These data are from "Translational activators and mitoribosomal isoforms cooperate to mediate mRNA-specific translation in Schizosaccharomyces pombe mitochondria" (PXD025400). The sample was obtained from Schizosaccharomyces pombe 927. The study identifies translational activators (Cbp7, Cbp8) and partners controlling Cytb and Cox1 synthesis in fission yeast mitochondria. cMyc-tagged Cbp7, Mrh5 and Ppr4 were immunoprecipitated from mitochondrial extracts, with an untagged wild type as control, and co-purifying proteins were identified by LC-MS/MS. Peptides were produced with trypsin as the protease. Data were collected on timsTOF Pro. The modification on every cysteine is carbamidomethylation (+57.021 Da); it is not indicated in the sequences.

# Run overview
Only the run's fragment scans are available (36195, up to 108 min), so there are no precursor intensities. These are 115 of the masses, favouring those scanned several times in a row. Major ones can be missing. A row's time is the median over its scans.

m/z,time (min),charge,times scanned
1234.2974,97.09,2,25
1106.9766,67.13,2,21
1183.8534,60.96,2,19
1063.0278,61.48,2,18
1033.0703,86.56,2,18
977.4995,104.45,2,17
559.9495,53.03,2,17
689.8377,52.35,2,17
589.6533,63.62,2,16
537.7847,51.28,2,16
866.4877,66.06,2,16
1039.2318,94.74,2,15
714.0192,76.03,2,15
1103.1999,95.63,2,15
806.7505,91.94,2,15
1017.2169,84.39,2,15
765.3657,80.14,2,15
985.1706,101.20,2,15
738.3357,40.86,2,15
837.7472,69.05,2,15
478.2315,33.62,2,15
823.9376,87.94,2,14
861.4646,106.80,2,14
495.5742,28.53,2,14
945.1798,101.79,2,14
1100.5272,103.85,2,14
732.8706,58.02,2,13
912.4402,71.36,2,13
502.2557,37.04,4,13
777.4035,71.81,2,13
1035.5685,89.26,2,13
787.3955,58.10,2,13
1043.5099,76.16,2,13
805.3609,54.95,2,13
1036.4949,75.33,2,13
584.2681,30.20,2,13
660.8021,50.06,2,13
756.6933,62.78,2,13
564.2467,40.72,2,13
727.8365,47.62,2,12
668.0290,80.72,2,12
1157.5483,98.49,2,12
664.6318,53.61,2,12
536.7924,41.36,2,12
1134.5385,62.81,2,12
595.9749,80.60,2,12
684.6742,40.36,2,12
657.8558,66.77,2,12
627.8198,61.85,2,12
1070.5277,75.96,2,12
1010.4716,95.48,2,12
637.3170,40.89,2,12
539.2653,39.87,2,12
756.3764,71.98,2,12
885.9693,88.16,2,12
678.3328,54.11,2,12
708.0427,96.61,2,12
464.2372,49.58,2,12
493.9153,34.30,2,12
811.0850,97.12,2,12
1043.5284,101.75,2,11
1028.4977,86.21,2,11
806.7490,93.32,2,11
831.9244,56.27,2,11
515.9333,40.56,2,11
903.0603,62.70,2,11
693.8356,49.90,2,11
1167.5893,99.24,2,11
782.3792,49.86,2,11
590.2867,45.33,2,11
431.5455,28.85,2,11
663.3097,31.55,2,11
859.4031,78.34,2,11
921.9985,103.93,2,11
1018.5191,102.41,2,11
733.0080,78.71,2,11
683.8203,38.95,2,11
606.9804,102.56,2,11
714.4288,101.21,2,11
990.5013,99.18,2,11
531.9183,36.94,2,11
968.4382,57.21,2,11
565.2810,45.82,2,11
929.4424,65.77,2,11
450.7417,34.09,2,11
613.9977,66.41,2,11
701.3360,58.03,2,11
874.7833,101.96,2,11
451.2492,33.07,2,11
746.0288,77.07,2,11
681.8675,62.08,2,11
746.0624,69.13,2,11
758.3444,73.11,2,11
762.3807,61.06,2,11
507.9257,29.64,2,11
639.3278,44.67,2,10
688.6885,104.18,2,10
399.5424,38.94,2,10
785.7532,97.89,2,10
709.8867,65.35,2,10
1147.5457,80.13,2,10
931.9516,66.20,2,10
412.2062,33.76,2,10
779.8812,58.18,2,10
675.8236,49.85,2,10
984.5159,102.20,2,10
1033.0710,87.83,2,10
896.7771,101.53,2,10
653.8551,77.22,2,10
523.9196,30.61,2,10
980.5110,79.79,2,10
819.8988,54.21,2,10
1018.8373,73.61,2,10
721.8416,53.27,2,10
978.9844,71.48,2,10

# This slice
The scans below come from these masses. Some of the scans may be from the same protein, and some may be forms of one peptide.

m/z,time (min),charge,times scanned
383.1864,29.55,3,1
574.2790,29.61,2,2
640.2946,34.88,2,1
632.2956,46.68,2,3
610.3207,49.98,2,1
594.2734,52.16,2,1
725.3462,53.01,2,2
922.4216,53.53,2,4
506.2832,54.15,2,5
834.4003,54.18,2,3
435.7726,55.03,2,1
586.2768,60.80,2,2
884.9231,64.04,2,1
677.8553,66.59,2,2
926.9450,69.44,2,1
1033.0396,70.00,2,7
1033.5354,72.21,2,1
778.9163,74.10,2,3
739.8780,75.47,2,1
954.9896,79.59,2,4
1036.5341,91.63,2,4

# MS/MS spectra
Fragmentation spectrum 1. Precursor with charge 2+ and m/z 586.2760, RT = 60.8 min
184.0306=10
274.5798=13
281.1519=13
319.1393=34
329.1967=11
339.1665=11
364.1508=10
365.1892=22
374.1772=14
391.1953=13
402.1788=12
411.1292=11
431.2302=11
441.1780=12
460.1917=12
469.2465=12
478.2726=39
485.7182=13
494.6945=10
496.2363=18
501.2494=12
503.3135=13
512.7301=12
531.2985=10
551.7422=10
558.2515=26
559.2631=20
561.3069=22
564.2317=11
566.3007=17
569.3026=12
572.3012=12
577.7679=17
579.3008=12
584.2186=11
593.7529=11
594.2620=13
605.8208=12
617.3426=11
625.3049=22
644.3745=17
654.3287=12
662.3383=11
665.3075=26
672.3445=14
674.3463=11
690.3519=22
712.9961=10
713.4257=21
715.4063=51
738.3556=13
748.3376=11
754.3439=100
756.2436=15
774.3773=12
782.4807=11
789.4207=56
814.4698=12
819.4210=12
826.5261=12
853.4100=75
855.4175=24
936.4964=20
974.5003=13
Marked peaks: 365.1892 = y3; 478.2726 = y4; 625.3049 = y5; 754.3439 = y6; 853.4100 = y7; 319.1393 = b3; 561.3069 = y5-64; 690.3519 = y6-64; 789.4207 = y7-64; 577.7679 = p-17^2+
Interpretation: NGFVEM(+15.99)ISMK, probability 95%

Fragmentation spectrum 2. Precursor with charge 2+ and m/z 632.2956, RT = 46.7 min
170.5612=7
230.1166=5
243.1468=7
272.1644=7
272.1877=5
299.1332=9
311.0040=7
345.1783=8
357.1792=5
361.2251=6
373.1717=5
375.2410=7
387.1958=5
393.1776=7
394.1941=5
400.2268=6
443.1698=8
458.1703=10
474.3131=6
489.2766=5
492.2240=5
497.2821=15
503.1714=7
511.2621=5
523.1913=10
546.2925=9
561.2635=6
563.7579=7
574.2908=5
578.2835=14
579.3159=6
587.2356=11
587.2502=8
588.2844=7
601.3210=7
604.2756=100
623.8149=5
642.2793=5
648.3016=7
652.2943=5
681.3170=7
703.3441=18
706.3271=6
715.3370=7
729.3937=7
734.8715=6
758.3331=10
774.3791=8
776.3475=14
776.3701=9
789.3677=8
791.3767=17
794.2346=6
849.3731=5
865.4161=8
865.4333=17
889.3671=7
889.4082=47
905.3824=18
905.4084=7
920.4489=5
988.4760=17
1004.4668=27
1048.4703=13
Marked peaks: 393.1776 = y3; 604.2756 = y5; 703.3441 = y6; 774.3791 = y7; 889.4082 = y8; 988.4760 = y9; 587.2502 = y5-17; 357.1792 = b4-18; 373.1717 = SVDA internal; 458.1703 = PNMD internal
Interpretation: STSVDAVPNMDK, probability 99%

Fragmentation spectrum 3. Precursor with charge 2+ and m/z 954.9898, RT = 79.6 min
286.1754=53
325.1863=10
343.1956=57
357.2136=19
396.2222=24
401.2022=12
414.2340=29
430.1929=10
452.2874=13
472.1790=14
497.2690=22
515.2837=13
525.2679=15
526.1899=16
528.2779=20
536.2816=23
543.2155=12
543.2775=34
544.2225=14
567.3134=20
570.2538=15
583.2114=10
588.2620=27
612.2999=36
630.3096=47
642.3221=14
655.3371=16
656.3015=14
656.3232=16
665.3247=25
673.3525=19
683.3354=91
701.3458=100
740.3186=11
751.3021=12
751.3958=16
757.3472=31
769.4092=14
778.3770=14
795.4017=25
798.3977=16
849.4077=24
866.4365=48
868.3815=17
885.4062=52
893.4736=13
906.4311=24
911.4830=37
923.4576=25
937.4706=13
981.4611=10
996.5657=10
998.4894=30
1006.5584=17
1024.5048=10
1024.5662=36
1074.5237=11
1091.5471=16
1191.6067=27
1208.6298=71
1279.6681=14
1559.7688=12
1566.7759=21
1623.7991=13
Marked peaks: 286.1754 = y3; 343.1956 = y4; 528.2779 = y6; 642.3221 = y7; 757.3472 = y8; 885.4062 = y9; 998.4894 = y10; 1208.6298 = y12; 1279.6681 = y13; 357.2136 = b4; 414.2340 = b5; 543.2775 = b6; 630.3096 = b7; 701.3458 = b8; 798.3977 = b9; 911.4830 = b10; 1024.5662 = b11; 1566.7759 = b16; 1623.7991 = b17; 325.1863 = y4-18; 740.3186 = y8-17; 868.3815 = y9-17; 981.4611 = y10-17; 1191.6067 = y12-17; 396.2222 = b5-18; 525.2679 = b6-18; 612.2999 = b7-18; 683.3354 = b8-18; 893.4736 = b10-18; 1006.5584 = b11-18; 515.2837 = a6; 673.3525 = a8; 996.5657 = a11; 401.2022 = LTGE internal; 452.2874 = PLLQ internal; 472.1790 = QDNN internal; 567.3134 = PLLQD internal
Interpretation: AALTGESAPLLQDNNAGPAV, probability 99%

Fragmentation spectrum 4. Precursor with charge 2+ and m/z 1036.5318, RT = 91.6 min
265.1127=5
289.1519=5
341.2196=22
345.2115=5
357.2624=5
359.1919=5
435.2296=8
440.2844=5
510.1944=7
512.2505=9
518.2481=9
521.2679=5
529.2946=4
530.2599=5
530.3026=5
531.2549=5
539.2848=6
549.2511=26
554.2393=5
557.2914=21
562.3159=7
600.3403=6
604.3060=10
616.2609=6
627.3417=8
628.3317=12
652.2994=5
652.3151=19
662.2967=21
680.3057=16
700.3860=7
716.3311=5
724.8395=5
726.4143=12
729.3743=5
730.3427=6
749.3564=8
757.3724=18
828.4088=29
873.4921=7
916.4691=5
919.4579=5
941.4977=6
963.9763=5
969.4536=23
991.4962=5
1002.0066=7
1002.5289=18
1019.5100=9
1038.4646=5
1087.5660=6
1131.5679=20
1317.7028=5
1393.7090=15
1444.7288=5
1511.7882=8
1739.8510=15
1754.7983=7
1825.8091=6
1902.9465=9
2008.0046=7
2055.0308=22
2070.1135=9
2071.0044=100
Marked peaks: 341.2196 = y3; 627.3417 = y6; 726.4143 = y7; 873.4921 = y8; 1002.5289 = y9; 1131.5679 = y10; 1444.7288 = y13; 557.2914 = b5; 628.3317 = b6; 757.3724 = b7; 828.4088 = b8; 941.4977 = b9; 539.2848 = b5-18; 529.2946 = a5; 729.3743 = a7
Interpretation: VLDQTAEALEEFVNTAPPK, probability 99%
Likely also present: GLYTGGMPTLIGYSLQGCGK, 2+, precursor 1037.01. Ions: 680.3057 = b7; 749.3564 = y7; 991.4962 = b10; 1393.7090 = y13; 1739.8510 = y17

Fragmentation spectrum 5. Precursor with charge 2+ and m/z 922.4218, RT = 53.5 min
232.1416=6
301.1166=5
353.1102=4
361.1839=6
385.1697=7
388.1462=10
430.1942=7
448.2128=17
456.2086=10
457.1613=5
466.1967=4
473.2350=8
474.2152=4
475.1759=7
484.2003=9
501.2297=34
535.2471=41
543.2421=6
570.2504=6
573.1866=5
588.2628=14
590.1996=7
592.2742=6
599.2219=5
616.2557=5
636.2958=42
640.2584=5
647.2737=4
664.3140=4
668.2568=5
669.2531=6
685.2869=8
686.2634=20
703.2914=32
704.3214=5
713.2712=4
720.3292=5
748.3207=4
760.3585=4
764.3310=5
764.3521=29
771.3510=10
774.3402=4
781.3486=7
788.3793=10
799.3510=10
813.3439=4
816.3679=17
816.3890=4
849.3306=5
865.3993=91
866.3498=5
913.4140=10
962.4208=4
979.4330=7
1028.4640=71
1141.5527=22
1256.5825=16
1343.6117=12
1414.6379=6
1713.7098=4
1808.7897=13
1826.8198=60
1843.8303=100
Marked peaks: 232.1416 = y2; 361.1839 = y3; 448.2128 = y4; 535.2471 = y5; 636.2958 = y6; 764.3521 = y7; 865.3993 = y8; 1028.4640 = y9; 1141.5527 = y10; 1256.5825 = y11; 1343.6117 = y12; 1414.6379 = y13; 430.1942 = b4; 501.2297 = b5; 588.2628 = b6; 703.2914 = b7; 816.3679 = b8; 979.4330 = b9; 813.3439 = y15-18^2+; 1713.7098 = y16-17; 484.2003 = b5-17; 570.2504 = b6-18; 685.2869 = b7-18; 686.2634 = b7-17; 799.3510 = b8-17; 962.4208 = b9-17; 473.2350 = a5; 788.3793 = a8; 913.4140 = p-18^2+; 1843.8303 = p; 301.1166 = DNA internal; 388.1462 = SDNA internal
Interpretation: LSDNASDLYTQTSSEGR, probability 99%

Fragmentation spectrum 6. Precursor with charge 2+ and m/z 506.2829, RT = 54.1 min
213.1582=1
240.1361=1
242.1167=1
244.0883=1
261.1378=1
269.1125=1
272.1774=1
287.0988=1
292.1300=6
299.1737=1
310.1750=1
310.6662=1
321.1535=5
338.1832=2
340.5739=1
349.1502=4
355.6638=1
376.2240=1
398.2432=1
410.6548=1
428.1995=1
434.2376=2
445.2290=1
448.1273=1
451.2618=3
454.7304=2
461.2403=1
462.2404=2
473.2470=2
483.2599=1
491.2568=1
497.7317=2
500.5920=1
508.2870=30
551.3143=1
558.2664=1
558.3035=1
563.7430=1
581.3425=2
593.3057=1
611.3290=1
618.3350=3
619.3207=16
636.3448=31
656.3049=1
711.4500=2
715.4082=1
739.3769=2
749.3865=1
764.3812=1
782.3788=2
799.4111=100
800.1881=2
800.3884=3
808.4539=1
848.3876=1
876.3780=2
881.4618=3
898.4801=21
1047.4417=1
Marked peaks: 338.1832 = y2; 451.2618 = y3; 508.2870 = y4; 636.3448 = y5; 799.4111 = y6; 898.4801 = y7; 213.1582 = b2; 376.2240 = b3; 321.1535 = y2-17; 434.2376 = y3-17; 491.2568 = y4-17; 619.3207 = y5-17; 782.3788 = y6-17; 881.4618 = y7-17; 292.1300 = YQ internal; 299.1737 = QGI internal; 349.1502 = YQG internal
Interpretation: LVYQGIYR, probability 99%

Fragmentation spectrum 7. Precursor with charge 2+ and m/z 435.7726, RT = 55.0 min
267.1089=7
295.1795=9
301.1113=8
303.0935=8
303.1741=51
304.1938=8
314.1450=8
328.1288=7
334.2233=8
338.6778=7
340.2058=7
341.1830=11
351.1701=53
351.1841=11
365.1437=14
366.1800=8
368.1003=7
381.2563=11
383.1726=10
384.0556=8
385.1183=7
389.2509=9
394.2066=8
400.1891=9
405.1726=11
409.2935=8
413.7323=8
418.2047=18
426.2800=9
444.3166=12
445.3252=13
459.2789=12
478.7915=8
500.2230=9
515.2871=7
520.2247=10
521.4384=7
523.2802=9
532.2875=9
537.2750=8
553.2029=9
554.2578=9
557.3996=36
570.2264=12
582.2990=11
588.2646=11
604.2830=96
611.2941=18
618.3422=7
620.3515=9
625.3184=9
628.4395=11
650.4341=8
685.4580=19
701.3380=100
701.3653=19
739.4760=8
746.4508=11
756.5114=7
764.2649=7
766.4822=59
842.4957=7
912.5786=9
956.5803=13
Marked peaks: 444.3166 = y4; 557.3996 = y5; 685.4580 = y6; 314.1450 = b3; 739.4760 = y7-17
Interpretation: NAQLAILK, probability 90%

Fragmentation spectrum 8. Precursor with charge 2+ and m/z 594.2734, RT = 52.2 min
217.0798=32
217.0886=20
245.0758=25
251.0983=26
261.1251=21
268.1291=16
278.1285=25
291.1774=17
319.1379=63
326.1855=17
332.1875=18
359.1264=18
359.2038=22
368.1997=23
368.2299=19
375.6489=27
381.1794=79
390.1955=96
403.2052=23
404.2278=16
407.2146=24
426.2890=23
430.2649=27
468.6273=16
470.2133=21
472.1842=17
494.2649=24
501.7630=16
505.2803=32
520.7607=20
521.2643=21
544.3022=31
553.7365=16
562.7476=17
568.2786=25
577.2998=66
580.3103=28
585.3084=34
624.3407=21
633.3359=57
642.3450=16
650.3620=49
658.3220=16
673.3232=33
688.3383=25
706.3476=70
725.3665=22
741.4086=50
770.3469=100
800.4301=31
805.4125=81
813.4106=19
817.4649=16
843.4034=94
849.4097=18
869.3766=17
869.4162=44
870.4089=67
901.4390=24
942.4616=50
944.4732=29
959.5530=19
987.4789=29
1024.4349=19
Against scan 1, this peptide measures about 15.99 Da heavier. Shared peaks include scan 1's b3. Shifted by that mass: scan 1's y3 to 381.1794, y4 to 494.2649, y6 to 770.3469, y7 to 869.4162.
Marked peaks: 381.1794 = y3; 494.2649 = y4; 770.3469 = y6; 869.4162 = y7; 319.1379 = b3; 430.2649 = y4-64; 577.2998 = y5-64; 706.3476 = y6-64; 805.4125 = y7-64
Interpretation: NGFVEM(+15.99)ISM(+15.99)K, probability 90%

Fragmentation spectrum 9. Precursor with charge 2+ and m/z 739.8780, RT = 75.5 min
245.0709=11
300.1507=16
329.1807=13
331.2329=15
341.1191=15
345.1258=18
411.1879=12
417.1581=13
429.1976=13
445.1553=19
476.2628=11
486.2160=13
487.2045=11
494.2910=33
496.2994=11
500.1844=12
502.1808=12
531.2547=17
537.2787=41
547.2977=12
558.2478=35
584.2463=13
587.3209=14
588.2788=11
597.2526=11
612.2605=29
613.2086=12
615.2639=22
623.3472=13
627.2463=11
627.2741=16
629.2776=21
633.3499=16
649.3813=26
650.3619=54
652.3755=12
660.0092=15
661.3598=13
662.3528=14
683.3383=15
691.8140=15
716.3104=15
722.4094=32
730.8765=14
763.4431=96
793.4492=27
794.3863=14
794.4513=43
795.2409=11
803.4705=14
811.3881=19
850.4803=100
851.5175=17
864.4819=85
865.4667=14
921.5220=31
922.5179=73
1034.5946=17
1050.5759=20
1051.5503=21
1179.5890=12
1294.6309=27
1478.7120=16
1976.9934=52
Marked peaks: 537.2787 = y4; 650.3619 = y5; 763.4431 = y6; 850.4803 = y7; 921.5220 = y8; 1179.5890 = y10; 1294.6309 = y11; 683.3383 = y12^2+; 300.1507 = b3; 429.1976 = b4; 558.2478 = b5; 629.2776 = b6; 716.3104 = b7; 411.1879 = b4-18; 811.3881 = b8-18; 730.8765 = p-18^2+; 445.1553 = ADEE internal
Interpretation: LADEEASLLQFSR, probability 99%

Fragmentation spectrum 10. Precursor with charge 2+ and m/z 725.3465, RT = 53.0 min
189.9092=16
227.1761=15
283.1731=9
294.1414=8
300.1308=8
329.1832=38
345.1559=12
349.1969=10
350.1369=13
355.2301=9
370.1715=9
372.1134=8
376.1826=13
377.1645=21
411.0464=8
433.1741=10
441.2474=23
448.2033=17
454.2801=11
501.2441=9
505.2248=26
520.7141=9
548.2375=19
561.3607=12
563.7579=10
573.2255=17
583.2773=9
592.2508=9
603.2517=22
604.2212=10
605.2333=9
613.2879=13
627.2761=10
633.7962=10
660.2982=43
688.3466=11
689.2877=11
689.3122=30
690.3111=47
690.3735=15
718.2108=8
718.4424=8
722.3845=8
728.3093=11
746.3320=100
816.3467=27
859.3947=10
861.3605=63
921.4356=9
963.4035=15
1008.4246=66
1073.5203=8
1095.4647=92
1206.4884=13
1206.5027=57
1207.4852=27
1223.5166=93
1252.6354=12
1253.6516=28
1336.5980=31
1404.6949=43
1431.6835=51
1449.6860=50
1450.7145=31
Marked peaks: 377.1645 = y3; 448.2033 = y4; 505.2248 = y5; 592.2508 = y6; 689.3122 = y7; 345.1559 = y7^2+; 746.3320 = y8; 861.3605 = y9; 1008.4246 = y10; 1095.4647 = y11; 548.2375 = y11^2+; 1223.5166 = y12; 1336.5980 = y13; 227.1761 = b2; 355.2301 = b3; 1073.5203 = b11; 728.3093 = y8-18; 1206.4884 = y12-17; 603.2517 = y12-18^2+; 660.2982 = y13-17^2+; 1449.6860 = p; 329.1832 = LQS internal; 350.1369 = SFD internal; 441.2474 = PSGAK internal
Interpretation: ILQSFDGPSGAKDD, probability 99%

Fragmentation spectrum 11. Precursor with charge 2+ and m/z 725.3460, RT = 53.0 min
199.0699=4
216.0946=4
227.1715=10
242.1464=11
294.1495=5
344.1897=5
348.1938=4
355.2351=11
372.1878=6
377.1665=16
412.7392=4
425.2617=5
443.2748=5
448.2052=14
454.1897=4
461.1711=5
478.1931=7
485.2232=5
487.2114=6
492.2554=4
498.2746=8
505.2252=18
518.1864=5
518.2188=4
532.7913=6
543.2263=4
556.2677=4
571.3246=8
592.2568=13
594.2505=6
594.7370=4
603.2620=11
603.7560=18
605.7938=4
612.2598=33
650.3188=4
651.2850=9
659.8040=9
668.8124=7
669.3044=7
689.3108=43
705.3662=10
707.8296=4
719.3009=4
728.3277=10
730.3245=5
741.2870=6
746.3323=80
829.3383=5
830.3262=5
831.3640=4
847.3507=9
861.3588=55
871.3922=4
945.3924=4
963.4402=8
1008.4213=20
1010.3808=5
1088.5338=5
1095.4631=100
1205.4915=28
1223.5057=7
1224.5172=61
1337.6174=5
The same precursor as scan 10 and at about the same time. Recurring here: that scan's y5, y6, y7, y8, y9, y10, y11 and y12.
Marked peaks: 377.1665 = y3; 448.2052 = y4; 505.2252 = y5; 592.2568 = y6; 689.3108 = y7; 746.3323 = y8; 861.3588 = y9; 1008.4213 = y10; 1095.4631 = y11; 1223.5057 = y12; 612.2598 = y12^2+; 668.8124 = y13^2+; 227.1715 = b2; 355.2351 = b3; 487.2114 = y5-18; 728.3277 = y8-18; 1205.4915 = y12-18; 603.2620 = y12-18^2+; 603.7560 = y12-17^2+; 659.8040 = y13-18^2+; 571.3246 = b5-18; 650.3188 = b13-17^2+; 372.1878 = GAKD internal; 478.1931 = QSFD internal
Interpretation: ILQSFDGPSGAKDD, probability 99%

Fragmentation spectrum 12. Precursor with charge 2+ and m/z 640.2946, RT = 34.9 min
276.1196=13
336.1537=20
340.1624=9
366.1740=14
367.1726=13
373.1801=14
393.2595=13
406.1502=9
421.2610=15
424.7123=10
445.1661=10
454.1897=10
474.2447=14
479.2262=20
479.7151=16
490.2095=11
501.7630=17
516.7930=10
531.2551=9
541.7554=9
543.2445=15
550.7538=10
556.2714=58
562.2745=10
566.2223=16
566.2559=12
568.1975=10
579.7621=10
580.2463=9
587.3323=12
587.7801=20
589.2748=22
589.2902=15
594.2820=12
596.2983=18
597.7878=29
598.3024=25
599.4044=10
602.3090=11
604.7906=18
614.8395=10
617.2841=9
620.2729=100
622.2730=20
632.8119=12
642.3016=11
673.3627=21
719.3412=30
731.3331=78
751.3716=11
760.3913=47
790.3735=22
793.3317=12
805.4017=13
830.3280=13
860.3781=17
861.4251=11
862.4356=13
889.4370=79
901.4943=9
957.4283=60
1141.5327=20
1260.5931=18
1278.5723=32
Compared with scan 2, the neutral mass is about 16.00 Da heavier. Shifted by that mass: that scan's y5 to 620.2729, y6 to 719.3412, y7 to 790.3735.
Marked peaks: 620.2729 = y5; 719.3412 = y6; 790.3735 = y7; 276.1196 = b3; 556.2714 = y5-64; 587.7801 = y11-18^2+; 543.2445 = b6-18
Interpretation: STSVDAVPNM(+15.99)DK, probability 90%

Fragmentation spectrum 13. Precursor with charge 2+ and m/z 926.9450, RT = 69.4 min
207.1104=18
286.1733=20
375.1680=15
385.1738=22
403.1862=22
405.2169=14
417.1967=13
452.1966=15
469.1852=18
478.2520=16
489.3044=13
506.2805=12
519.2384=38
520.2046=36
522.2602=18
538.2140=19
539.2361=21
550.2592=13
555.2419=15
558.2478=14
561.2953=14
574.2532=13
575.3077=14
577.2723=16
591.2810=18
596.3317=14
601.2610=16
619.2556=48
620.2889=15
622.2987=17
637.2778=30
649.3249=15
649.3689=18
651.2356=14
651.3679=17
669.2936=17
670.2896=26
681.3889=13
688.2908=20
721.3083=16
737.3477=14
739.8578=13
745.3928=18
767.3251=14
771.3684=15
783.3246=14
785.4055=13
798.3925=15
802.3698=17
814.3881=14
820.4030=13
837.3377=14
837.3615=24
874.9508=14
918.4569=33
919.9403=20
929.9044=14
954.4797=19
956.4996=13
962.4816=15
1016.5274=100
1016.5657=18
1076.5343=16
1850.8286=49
Marked peaks: 519.2384 = y4; 620.2889 = y5; 820.4030 = y7; 1016.5274 = y9; 538.2140 = b5; 637.2778 = b6; 837.3615 = b8; 520.2046 = b5-18; 207.1104 = a2; 417.1967 = TSVE internal
Interpretation: SFDTSVEAPVSLTNEEK, probability 90%

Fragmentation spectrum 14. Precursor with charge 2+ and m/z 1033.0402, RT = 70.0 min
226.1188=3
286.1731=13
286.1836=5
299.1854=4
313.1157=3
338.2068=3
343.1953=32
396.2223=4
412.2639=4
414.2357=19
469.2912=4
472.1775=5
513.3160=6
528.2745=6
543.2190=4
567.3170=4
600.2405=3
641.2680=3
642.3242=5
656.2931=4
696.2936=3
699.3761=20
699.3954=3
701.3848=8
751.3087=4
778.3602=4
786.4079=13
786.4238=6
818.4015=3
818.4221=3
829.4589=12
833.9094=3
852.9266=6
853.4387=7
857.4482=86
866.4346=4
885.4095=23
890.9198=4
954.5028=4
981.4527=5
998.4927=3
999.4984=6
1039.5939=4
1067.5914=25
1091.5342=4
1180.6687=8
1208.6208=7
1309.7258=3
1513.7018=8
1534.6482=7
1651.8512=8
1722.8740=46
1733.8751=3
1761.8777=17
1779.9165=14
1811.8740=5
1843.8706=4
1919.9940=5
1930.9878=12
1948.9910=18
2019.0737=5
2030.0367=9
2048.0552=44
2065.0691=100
Compared with scan 3, this peptide measures about 156.10 Da heavier. Recurring here: that scan's y3, y4, y6, y7, y9, y10 and y12. Moved by the same mass: scan 3's b4 to 513.3160 (b5 here), b6 to 699.3761 (b7 here), b7 to 786.4079 (b8 here), b8 to 857.4482 (b9 here), b9 to 954.5028 (b10 here).
Marked peaks: 286.1731 = y3; 343.1953 = y4; 414.2357 = y5; 528.2745 = y6; 642.3242 = y7; 885.4095 = y9; 998.4927 = y10; 1208.6208 = y12; 299.1854 = b3; 412.2639 = b4; 513.3160 = b5; 699.3761 = b7; 786.4079 = b8; 857.4482 = b9; 954.5028 = b10; 1067.5914 = b11; 1180.6687 = b12; 1651.8512 = b16; 1722.8740 = b17; 1779.9165 = b18; 981.4527 = y10-17; 852.9266 = b17-18^2+; 853.4387 = b17-17^2+; 1761.8777 = b18-18; 1930.9878 = b20-17; 829.4589 = a9; 1039.5939 = a11; 2065.0691 = p; 226.1188 = AGP internal; 472.1775 = QDNN internal; 567.3170 = PLLQD internal
Interpretation: RAALTGESAPLLQDNNAGPAV, probability 99%

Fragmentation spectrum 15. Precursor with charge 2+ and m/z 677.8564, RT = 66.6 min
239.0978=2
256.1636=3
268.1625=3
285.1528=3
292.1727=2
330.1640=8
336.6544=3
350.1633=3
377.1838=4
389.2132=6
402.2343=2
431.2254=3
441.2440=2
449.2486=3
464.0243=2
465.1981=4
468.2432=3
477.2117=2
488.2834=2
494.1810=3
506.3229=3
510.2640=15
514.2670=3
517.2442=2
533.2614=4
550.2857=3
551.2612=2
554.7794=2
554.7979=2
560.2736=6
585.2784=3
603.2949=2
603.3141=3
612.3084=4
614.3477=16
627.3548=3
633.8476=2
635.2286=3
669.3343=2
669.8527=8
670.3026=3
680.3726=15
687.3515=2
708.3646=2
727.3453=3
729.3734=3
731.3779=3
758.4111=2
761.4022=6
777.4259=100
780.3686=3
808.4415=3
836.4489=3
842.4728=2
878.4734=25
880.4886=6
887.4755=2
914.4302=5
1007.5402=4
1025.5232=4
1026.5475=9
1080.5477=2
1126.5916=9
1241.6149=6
Marked peaks: 510.2640 = y4; 680.3726 = y6; 777.4259 = y7; 389.2132 = y7^2+; 878.4734 = y8; 1025.5232 = y9; 1126.5916 = y10; 1241.6149 = y11; 330.1640 = b3; 431.2254 = y8-17^2+; 1007.5402 = y9-18; 554.7979 = y10-18^2+; 612.3084 = y11-18^2+; 560.2736 = b5-18; 669.3343 = p-17^2+; 465.1981 = DTFT internal; 603.3141 = PGIYAT internal
Interpretation: IDTFTPGIYATR, probability 99%

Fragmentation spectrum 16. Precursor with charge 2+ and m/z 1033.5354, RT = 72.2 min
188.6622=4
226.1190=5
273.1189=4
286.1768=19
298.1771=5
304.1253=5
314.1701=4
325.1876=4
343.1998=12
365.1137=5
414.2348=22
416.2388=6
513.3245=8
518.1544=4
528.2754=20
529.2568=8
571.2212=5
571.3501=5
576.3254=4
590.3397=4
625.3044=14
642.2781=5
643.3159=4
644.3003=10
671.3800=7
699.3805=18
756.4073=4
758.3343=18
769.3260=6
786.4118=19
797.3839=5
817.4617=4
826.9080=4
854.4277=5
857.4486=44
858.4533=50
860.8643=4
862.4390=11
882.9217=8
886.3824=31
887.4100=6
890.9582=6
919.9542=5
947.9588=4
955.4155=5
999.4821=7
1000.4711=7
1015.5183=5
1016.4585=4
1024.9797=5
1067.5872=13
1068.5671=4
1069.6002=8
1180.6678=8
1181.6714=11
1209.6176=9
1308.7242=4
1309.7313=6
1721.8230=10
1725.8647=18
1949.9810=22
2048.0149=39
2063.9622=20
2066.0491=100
Against scan 14, the neutral mass is about 0.99 Da heavier. Recurring here: scan 14's b8, b9, b11, b12, y3, y4, y5 and y6. Shifted by that mass: scan 14's y7 to 643.3159, y9 to 886.3824, y10 to 999.4821, y12 to 1209.6176.
Marked peaks: 286.1768 = y3; 343.1998 = y4; 414.2348 = y5; 528.2754 = y6; 643.3159 = y7; 758.3343 = y8; 886.3824 = y9; 999.4821 = y10; 1209.6176 = y12; 513.3245 = b5; 699.3805 = b7; 786.4118 = b8; 857.4486 = b9; 1067.5872 = b11; 1180.6678 = b12; 1308.7242 = b13; 826.9080 = b16^2+; 862.4390 = b17^2+; 890.9582 = b18^2+; 325.1876 = y4-18; 2066.0491 = p; 226.1190 = AGP internal; 1181.6714 = b12 iso1; 1309.7313 = b13 iso1
Interpretation: RAALTGESAPLLQDN(+0.98)NAGPAV, probability 60%; else RAALTGESAPLLQDNN(+0.98)AGPAV, probability 40%
The doubt is over which residue is modified.

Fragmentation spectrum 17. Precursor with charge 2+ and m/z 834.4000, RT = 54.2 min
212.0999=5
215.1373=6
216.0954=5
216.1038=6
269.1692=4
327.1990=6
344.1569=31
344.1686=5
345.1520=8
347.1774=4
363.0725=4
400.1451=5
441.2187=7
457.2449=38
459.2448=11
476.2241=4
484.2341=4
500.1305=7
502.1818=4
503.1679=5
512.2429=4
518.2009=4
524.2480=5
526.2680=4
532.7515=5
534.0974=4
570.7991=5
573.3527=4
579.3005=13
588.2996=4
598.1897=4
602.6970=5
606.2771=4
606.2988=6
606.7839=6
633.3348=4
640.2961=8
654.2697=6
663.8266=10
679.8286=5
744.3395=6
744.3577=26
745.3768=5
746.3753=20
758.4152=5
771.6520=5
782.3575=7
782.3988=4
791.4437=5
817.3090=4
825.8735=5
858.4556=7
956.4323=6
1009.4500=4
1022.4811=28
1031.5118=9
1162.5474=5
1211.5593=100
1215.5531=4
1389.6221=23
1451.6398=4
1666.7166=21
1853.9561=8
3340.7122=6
Marked peaks: 640.2961 = y6; 782.3575 = y8; 956.4323 = y10; 1211.5593 = y13; 606.2771 = y13^2+; 216.0954 = b2; 344.1569 = b3; 457.2449 = b4; 1009.4500 = y11-18; 825.8735 = p-17^2+; 606.7839 = y13^2+ iso1
Interpretation: TNQIPSASSAADFGSSK, probability 90%

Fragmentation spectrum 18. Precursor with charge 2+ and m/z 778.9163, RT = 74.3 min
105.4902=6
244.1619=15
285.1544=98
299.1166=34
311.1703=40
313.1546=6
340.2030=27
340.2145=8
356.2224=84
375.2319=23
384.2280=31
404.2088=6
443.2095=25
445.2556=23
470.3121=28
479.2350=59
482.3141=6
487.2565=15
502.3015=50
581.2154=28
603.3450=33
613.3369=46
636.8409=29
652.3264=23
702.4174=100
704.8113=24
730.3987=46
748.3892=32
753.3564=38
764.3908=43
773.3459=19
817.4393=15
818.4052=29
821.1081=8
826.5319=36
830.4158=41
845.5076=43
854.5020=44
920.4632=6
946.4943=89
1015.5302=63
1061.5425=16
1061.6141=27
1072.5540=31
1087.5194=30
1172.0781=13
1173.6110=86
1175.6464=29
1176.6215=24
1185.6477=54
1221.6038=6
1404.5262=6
Marked peaks: 375.2319 = y3; 603.3450 = y5; 702.4174 = y6; 817.4393 = y7; 946.4943 = y8; 1173.6110 = y10; 636.8409 = y11^2+; 285.1544 = b3; 384.2280 = b4; 487.2565 = y4-17; 443.2095 = EDVV internal
Interpretation: VQGVLNEDVVESLR, probability 98%

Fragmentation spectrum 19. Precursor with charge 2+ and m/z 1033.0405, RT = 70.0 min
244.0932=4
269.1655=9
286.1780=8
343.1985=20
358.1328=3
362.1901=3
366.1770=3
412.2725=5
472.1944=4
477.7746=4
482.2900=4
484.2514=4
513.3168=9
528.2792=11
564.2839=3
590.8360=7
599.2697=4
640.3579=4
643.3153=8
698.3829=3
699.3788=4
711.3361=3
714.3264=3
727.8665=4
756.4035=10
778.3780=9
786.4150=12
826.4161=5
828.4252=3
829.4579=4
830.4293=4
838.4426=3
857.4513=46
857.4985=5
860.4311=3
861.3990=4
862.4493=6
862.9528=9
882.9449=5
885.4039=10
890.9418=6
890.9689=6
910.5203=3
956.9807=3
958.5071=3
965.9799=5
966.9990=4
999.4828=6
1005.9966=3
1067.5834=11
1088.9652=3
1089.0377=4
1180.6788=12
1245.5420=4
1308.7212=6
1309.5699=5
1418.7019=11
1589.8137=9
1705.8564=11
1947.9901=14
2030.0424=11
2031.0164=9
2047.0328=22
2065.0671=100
The same precursor as scan 14 and at about the same time. Recurring here: scan 14's b8, b9, b11, b12, y3, y4, y6 and y9.
Marked peaks: 286.1780 = y3; 343.1985 = y4; 528.2792 = y6; 885.4039 = y9; 412.2725 = b4; 513.3168 = b5; 699.3788 = b7; 786.4150 = b8; 857.4513 = b9; 1067.5834 = b11; 1180.6788 = b12; 590.8360 = b12^2+; 1308.7212 = b13; 826.4161 = b16^2+; 1947.9901 = b20; 1705.8564 = b17-17; 965.9799 = b20-17^2+; 829.4579 = a9; 2065.0671 = p
Interpretation: RAALTGESAPLLQDNNAGPAV, probability 99%

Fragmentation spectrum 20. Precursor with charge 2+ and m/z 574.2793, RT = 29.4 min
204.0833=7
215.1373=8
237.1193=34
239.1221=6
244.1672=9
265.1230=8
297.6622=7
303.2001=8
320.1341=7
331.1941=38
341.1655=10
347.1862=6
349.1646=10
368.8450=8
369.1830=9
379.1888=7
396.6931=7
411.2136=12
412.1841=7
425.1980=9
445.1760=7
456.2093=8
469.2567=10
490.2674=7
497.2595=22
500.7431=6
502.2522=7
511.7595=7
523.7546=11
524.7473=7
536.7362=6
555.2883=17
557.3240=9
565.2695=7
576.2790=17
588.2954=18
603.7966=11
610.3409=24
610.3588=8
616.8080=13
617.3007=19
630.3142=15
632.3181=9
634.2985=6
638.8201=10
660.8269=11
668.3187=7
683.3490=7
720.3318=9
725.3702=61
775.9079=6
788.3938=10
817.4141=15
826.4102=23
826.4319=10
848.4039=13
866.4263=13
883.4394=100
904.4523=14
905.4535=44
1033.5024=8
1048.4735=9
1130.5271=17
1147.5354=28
Marked peaks: 497.2595 = y4; 610.3409 = y5; 725.3702 = y6; 826.4102 = y7; 883.4394 = y8; 523.7546 = y9^2+; 565.2695 = p-18^2+
Interpretation: TYGTDINHAR, probability 99%

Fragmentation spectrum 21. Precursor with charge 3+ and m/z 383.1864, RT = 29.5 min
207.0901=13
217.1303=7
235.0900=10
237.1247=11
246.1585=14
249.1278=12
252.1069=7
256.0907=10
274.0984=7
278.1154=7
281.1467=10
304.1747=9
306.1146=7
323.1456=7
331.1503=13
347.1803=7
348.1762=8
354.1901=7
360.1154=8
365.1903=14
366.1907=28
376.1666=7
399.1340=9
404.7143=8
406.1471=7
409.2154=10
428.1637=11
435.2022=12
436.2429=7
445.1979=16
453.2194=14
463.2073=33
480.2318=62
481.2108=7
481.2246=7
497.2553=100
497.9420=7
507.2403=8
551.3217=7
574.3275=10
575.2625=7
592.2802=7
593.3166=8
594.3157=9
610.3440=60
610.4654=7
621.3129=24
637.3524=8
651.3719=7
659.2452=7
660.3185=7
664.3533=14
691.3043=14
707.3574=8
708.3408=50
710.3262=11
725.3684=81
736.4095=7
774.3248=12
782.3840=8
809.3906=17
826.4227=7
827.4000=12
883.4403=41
The same neutral mass as scan 20, at another charge and at about the same time. The peaks in common include that scan's y4, y5, y6, y7 and y8.
Marked peaks: 246.1585 = y2; 497.2553 = y4; 249.1278 = y4^2+; 610.3440 = y5; 725.3684 = y6; 826.4227 = y7; 883.4403 = y8; 366.1907 = y3-17; 480.2318 = y4-17; 593.3166 = y5-17; 707.3574 = y6-18; 708.3408 = y6-17; 809.3906 = y7-17; 404.7143 = y7-18^2+; 237.1247 = a2; 323.1456 = NHA internal
Interpretation: TYGTDINHAR, probability 99%

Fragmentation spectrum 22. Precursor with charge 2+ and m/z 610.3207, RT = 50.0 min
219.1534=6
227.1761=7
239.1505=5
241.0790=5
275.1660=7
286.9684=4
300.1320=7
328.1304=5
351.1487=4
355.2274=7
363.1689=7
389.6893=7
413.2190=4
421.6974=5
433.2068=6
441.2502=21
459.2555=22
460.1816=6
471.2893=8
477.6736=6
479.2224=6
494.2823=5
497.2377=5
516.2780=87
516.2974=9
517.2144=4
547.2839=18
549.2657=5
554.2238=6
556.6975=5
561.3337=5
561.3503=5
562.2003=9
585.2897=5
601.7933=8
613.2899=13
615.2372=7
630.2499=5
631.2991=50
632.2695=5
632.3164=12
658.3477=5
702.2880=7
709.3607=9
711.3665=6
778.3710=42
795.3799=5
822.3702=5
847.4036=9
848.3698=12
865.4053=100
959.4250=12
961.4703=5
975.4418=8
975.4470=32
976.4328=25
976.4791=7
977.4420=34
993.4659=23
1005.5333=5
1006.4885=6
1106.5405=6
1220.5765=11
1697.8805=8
Against scan 11, the neutral mass is about 230.05 Da lighter. Shared peaks include scan 11's b2 and b3. Moved by the same mass: scan 11's y7 to 459.2555 (y5 here), y8 to 516.2780 (y6 here), y9 to 631.2991 (y7 here), y10 to 778.3710 (y8 here), y11 to 865.4053 (y9 here).
Marked peaks: 275.1660 = y3; 459.2555 = y5; 516.2780 = y6; 631.2991 = y7; 778.3710 = y8; 389.6893 = y8^2+; 865.4053 = y9; 433.2068 = y9^2+; 993.4659 = y10; 497.2377 = y10^2+; 1106.5405 = y11; 227.1761 = b2; 355.2274 = b3; 441.2502 = y5-18; 613.2899 = y7-18; 847.4036 = y9-18; 848.3698 = y9-17; 975.4470 = y10-18; 976.4328 = y10-17; 363.1689 = QSF internal
Interpretation: ILQSFDGPSGAK, probability 99%

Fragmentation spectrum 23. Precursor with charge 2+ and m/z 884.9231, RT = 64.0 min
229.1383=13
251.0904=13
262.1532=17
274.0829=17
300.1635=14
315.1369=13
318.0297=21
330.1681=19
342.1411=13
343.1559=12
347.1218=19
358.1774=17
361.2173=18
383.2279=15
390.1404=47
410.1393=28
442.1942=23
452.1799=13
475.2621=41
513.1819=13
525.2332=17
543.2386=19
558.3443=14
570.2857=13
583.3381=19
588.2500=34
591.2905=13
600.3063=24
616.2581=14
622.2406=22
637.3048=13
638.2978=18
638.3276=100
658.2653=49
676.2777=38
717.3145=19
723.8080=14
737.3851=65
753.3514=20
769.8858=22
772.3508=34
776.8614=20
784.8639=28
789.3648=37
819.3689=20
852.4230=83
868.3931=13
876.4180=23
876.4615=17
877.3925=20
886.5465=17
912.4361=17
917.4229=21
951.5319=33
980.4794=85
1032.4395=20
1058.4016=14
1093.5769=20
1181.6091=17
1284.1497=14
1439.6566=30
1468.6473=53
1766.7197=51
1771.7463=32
Marked peaks: 262.1532 = y2; 361.2173 = y3; 475.2621 = y4; 638.3276 = y5; 737.3851 = y6; 852.4230 = y7; 980.4794 = y8; 1093.5769 = y9; 784.8639 = y14^2+; 330.1681 = b3; 676.2777 = b7; 789.3648 = b8; 917.4229 = b9; 1032.4395 = b10; 658.2653 = b7-18; 876.4180 = p-17^2+; 347.1218 = SGDS internal
Interpretation: SIESGDSIQDVYNVSR, probability 99%

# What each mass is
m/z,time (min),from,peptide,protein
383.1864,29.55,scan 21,TYGTDINHAR,cho2
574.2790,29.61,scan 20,TYGTDINHAR,cho2
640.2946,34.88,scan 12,STSVDAVPNM(+15.99)DK,cho2
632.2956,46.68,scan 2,STSVDAVPNMDK,cho2
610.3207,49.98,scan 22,ILQSFDGPSGAK,cho2
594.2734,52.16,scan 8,NGFVEM(+15.99)ISM(+15.99)K,SPAC637.03
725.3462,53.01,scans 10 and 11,ILQSFDGPSGAKDD,cho2
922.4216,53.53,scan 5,LSDNASDLYTQTSSEGR,cho2
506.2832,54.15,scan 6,LVYQGIYR,cho2
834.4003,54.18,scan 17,TNQIPSASSAADFGSSK,cho2
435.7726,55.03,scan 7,NAQLAILK,cho2
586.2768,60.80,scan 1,NGFVEM(+15.99)ISMK,SPAC637.03
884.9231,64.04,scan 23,SIESGDSIQDVYNVSR,lvs1
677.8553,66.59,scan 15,IDTFTPGIYATR,spt4
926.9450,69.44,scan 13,SFDTSVEAPVSLTNEEK,lvs1
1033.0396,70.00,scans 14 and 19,RAALTGESAPLLQDNNAGPAV,SPAC637.03
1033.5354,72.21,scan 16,RAALTGESAPLLQDN(+0.98)NAGPAV (site uncertain),SPAC637.03
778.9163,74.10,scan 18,VQGVLNEDVVESLR,spt4
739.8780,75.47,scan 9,LADEEASLLQFSR,lvs1
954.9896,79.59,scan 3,AALTGESAPLLQDNNAGPAV,SPAC637.03
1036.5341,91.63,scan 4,VLDQTAEALEEFVNTAPPK,cho2

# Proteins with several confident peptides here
- Scans 1, 3, 8, 14, 16 and 19: 3 peptides of Uncharacterized protein C637.03 (SPAC637.03, O94440). These scans cover residues 133-142 and 249-269 of its 269 residues.
- Scans 2, 4, 5, 6, 7, 10, 11, 12, 17, 20, 21 and 22: 9 peptides of Phosphatidylethanolamine N-methyltransferase (cho2, O74787). These scans cover residues 2-30, 342-351, 533-540, 636-654, 669-676, 729-745 and 892-905 of its 905 residues.
- Scans 9, 13 and 23: 3 peptides of Beige protein homolog 1 (lvs1, Q7LKZ7). These scans cover residues 1537-1549, 1669-1685 and 1733-1748 of its 2609 residues.
- Scans 15 and 18: 2 peptides of Transcription elongation factor spt4 (spt4, Q9P7K8). These scans cover residues 65-90 of its 105 residues.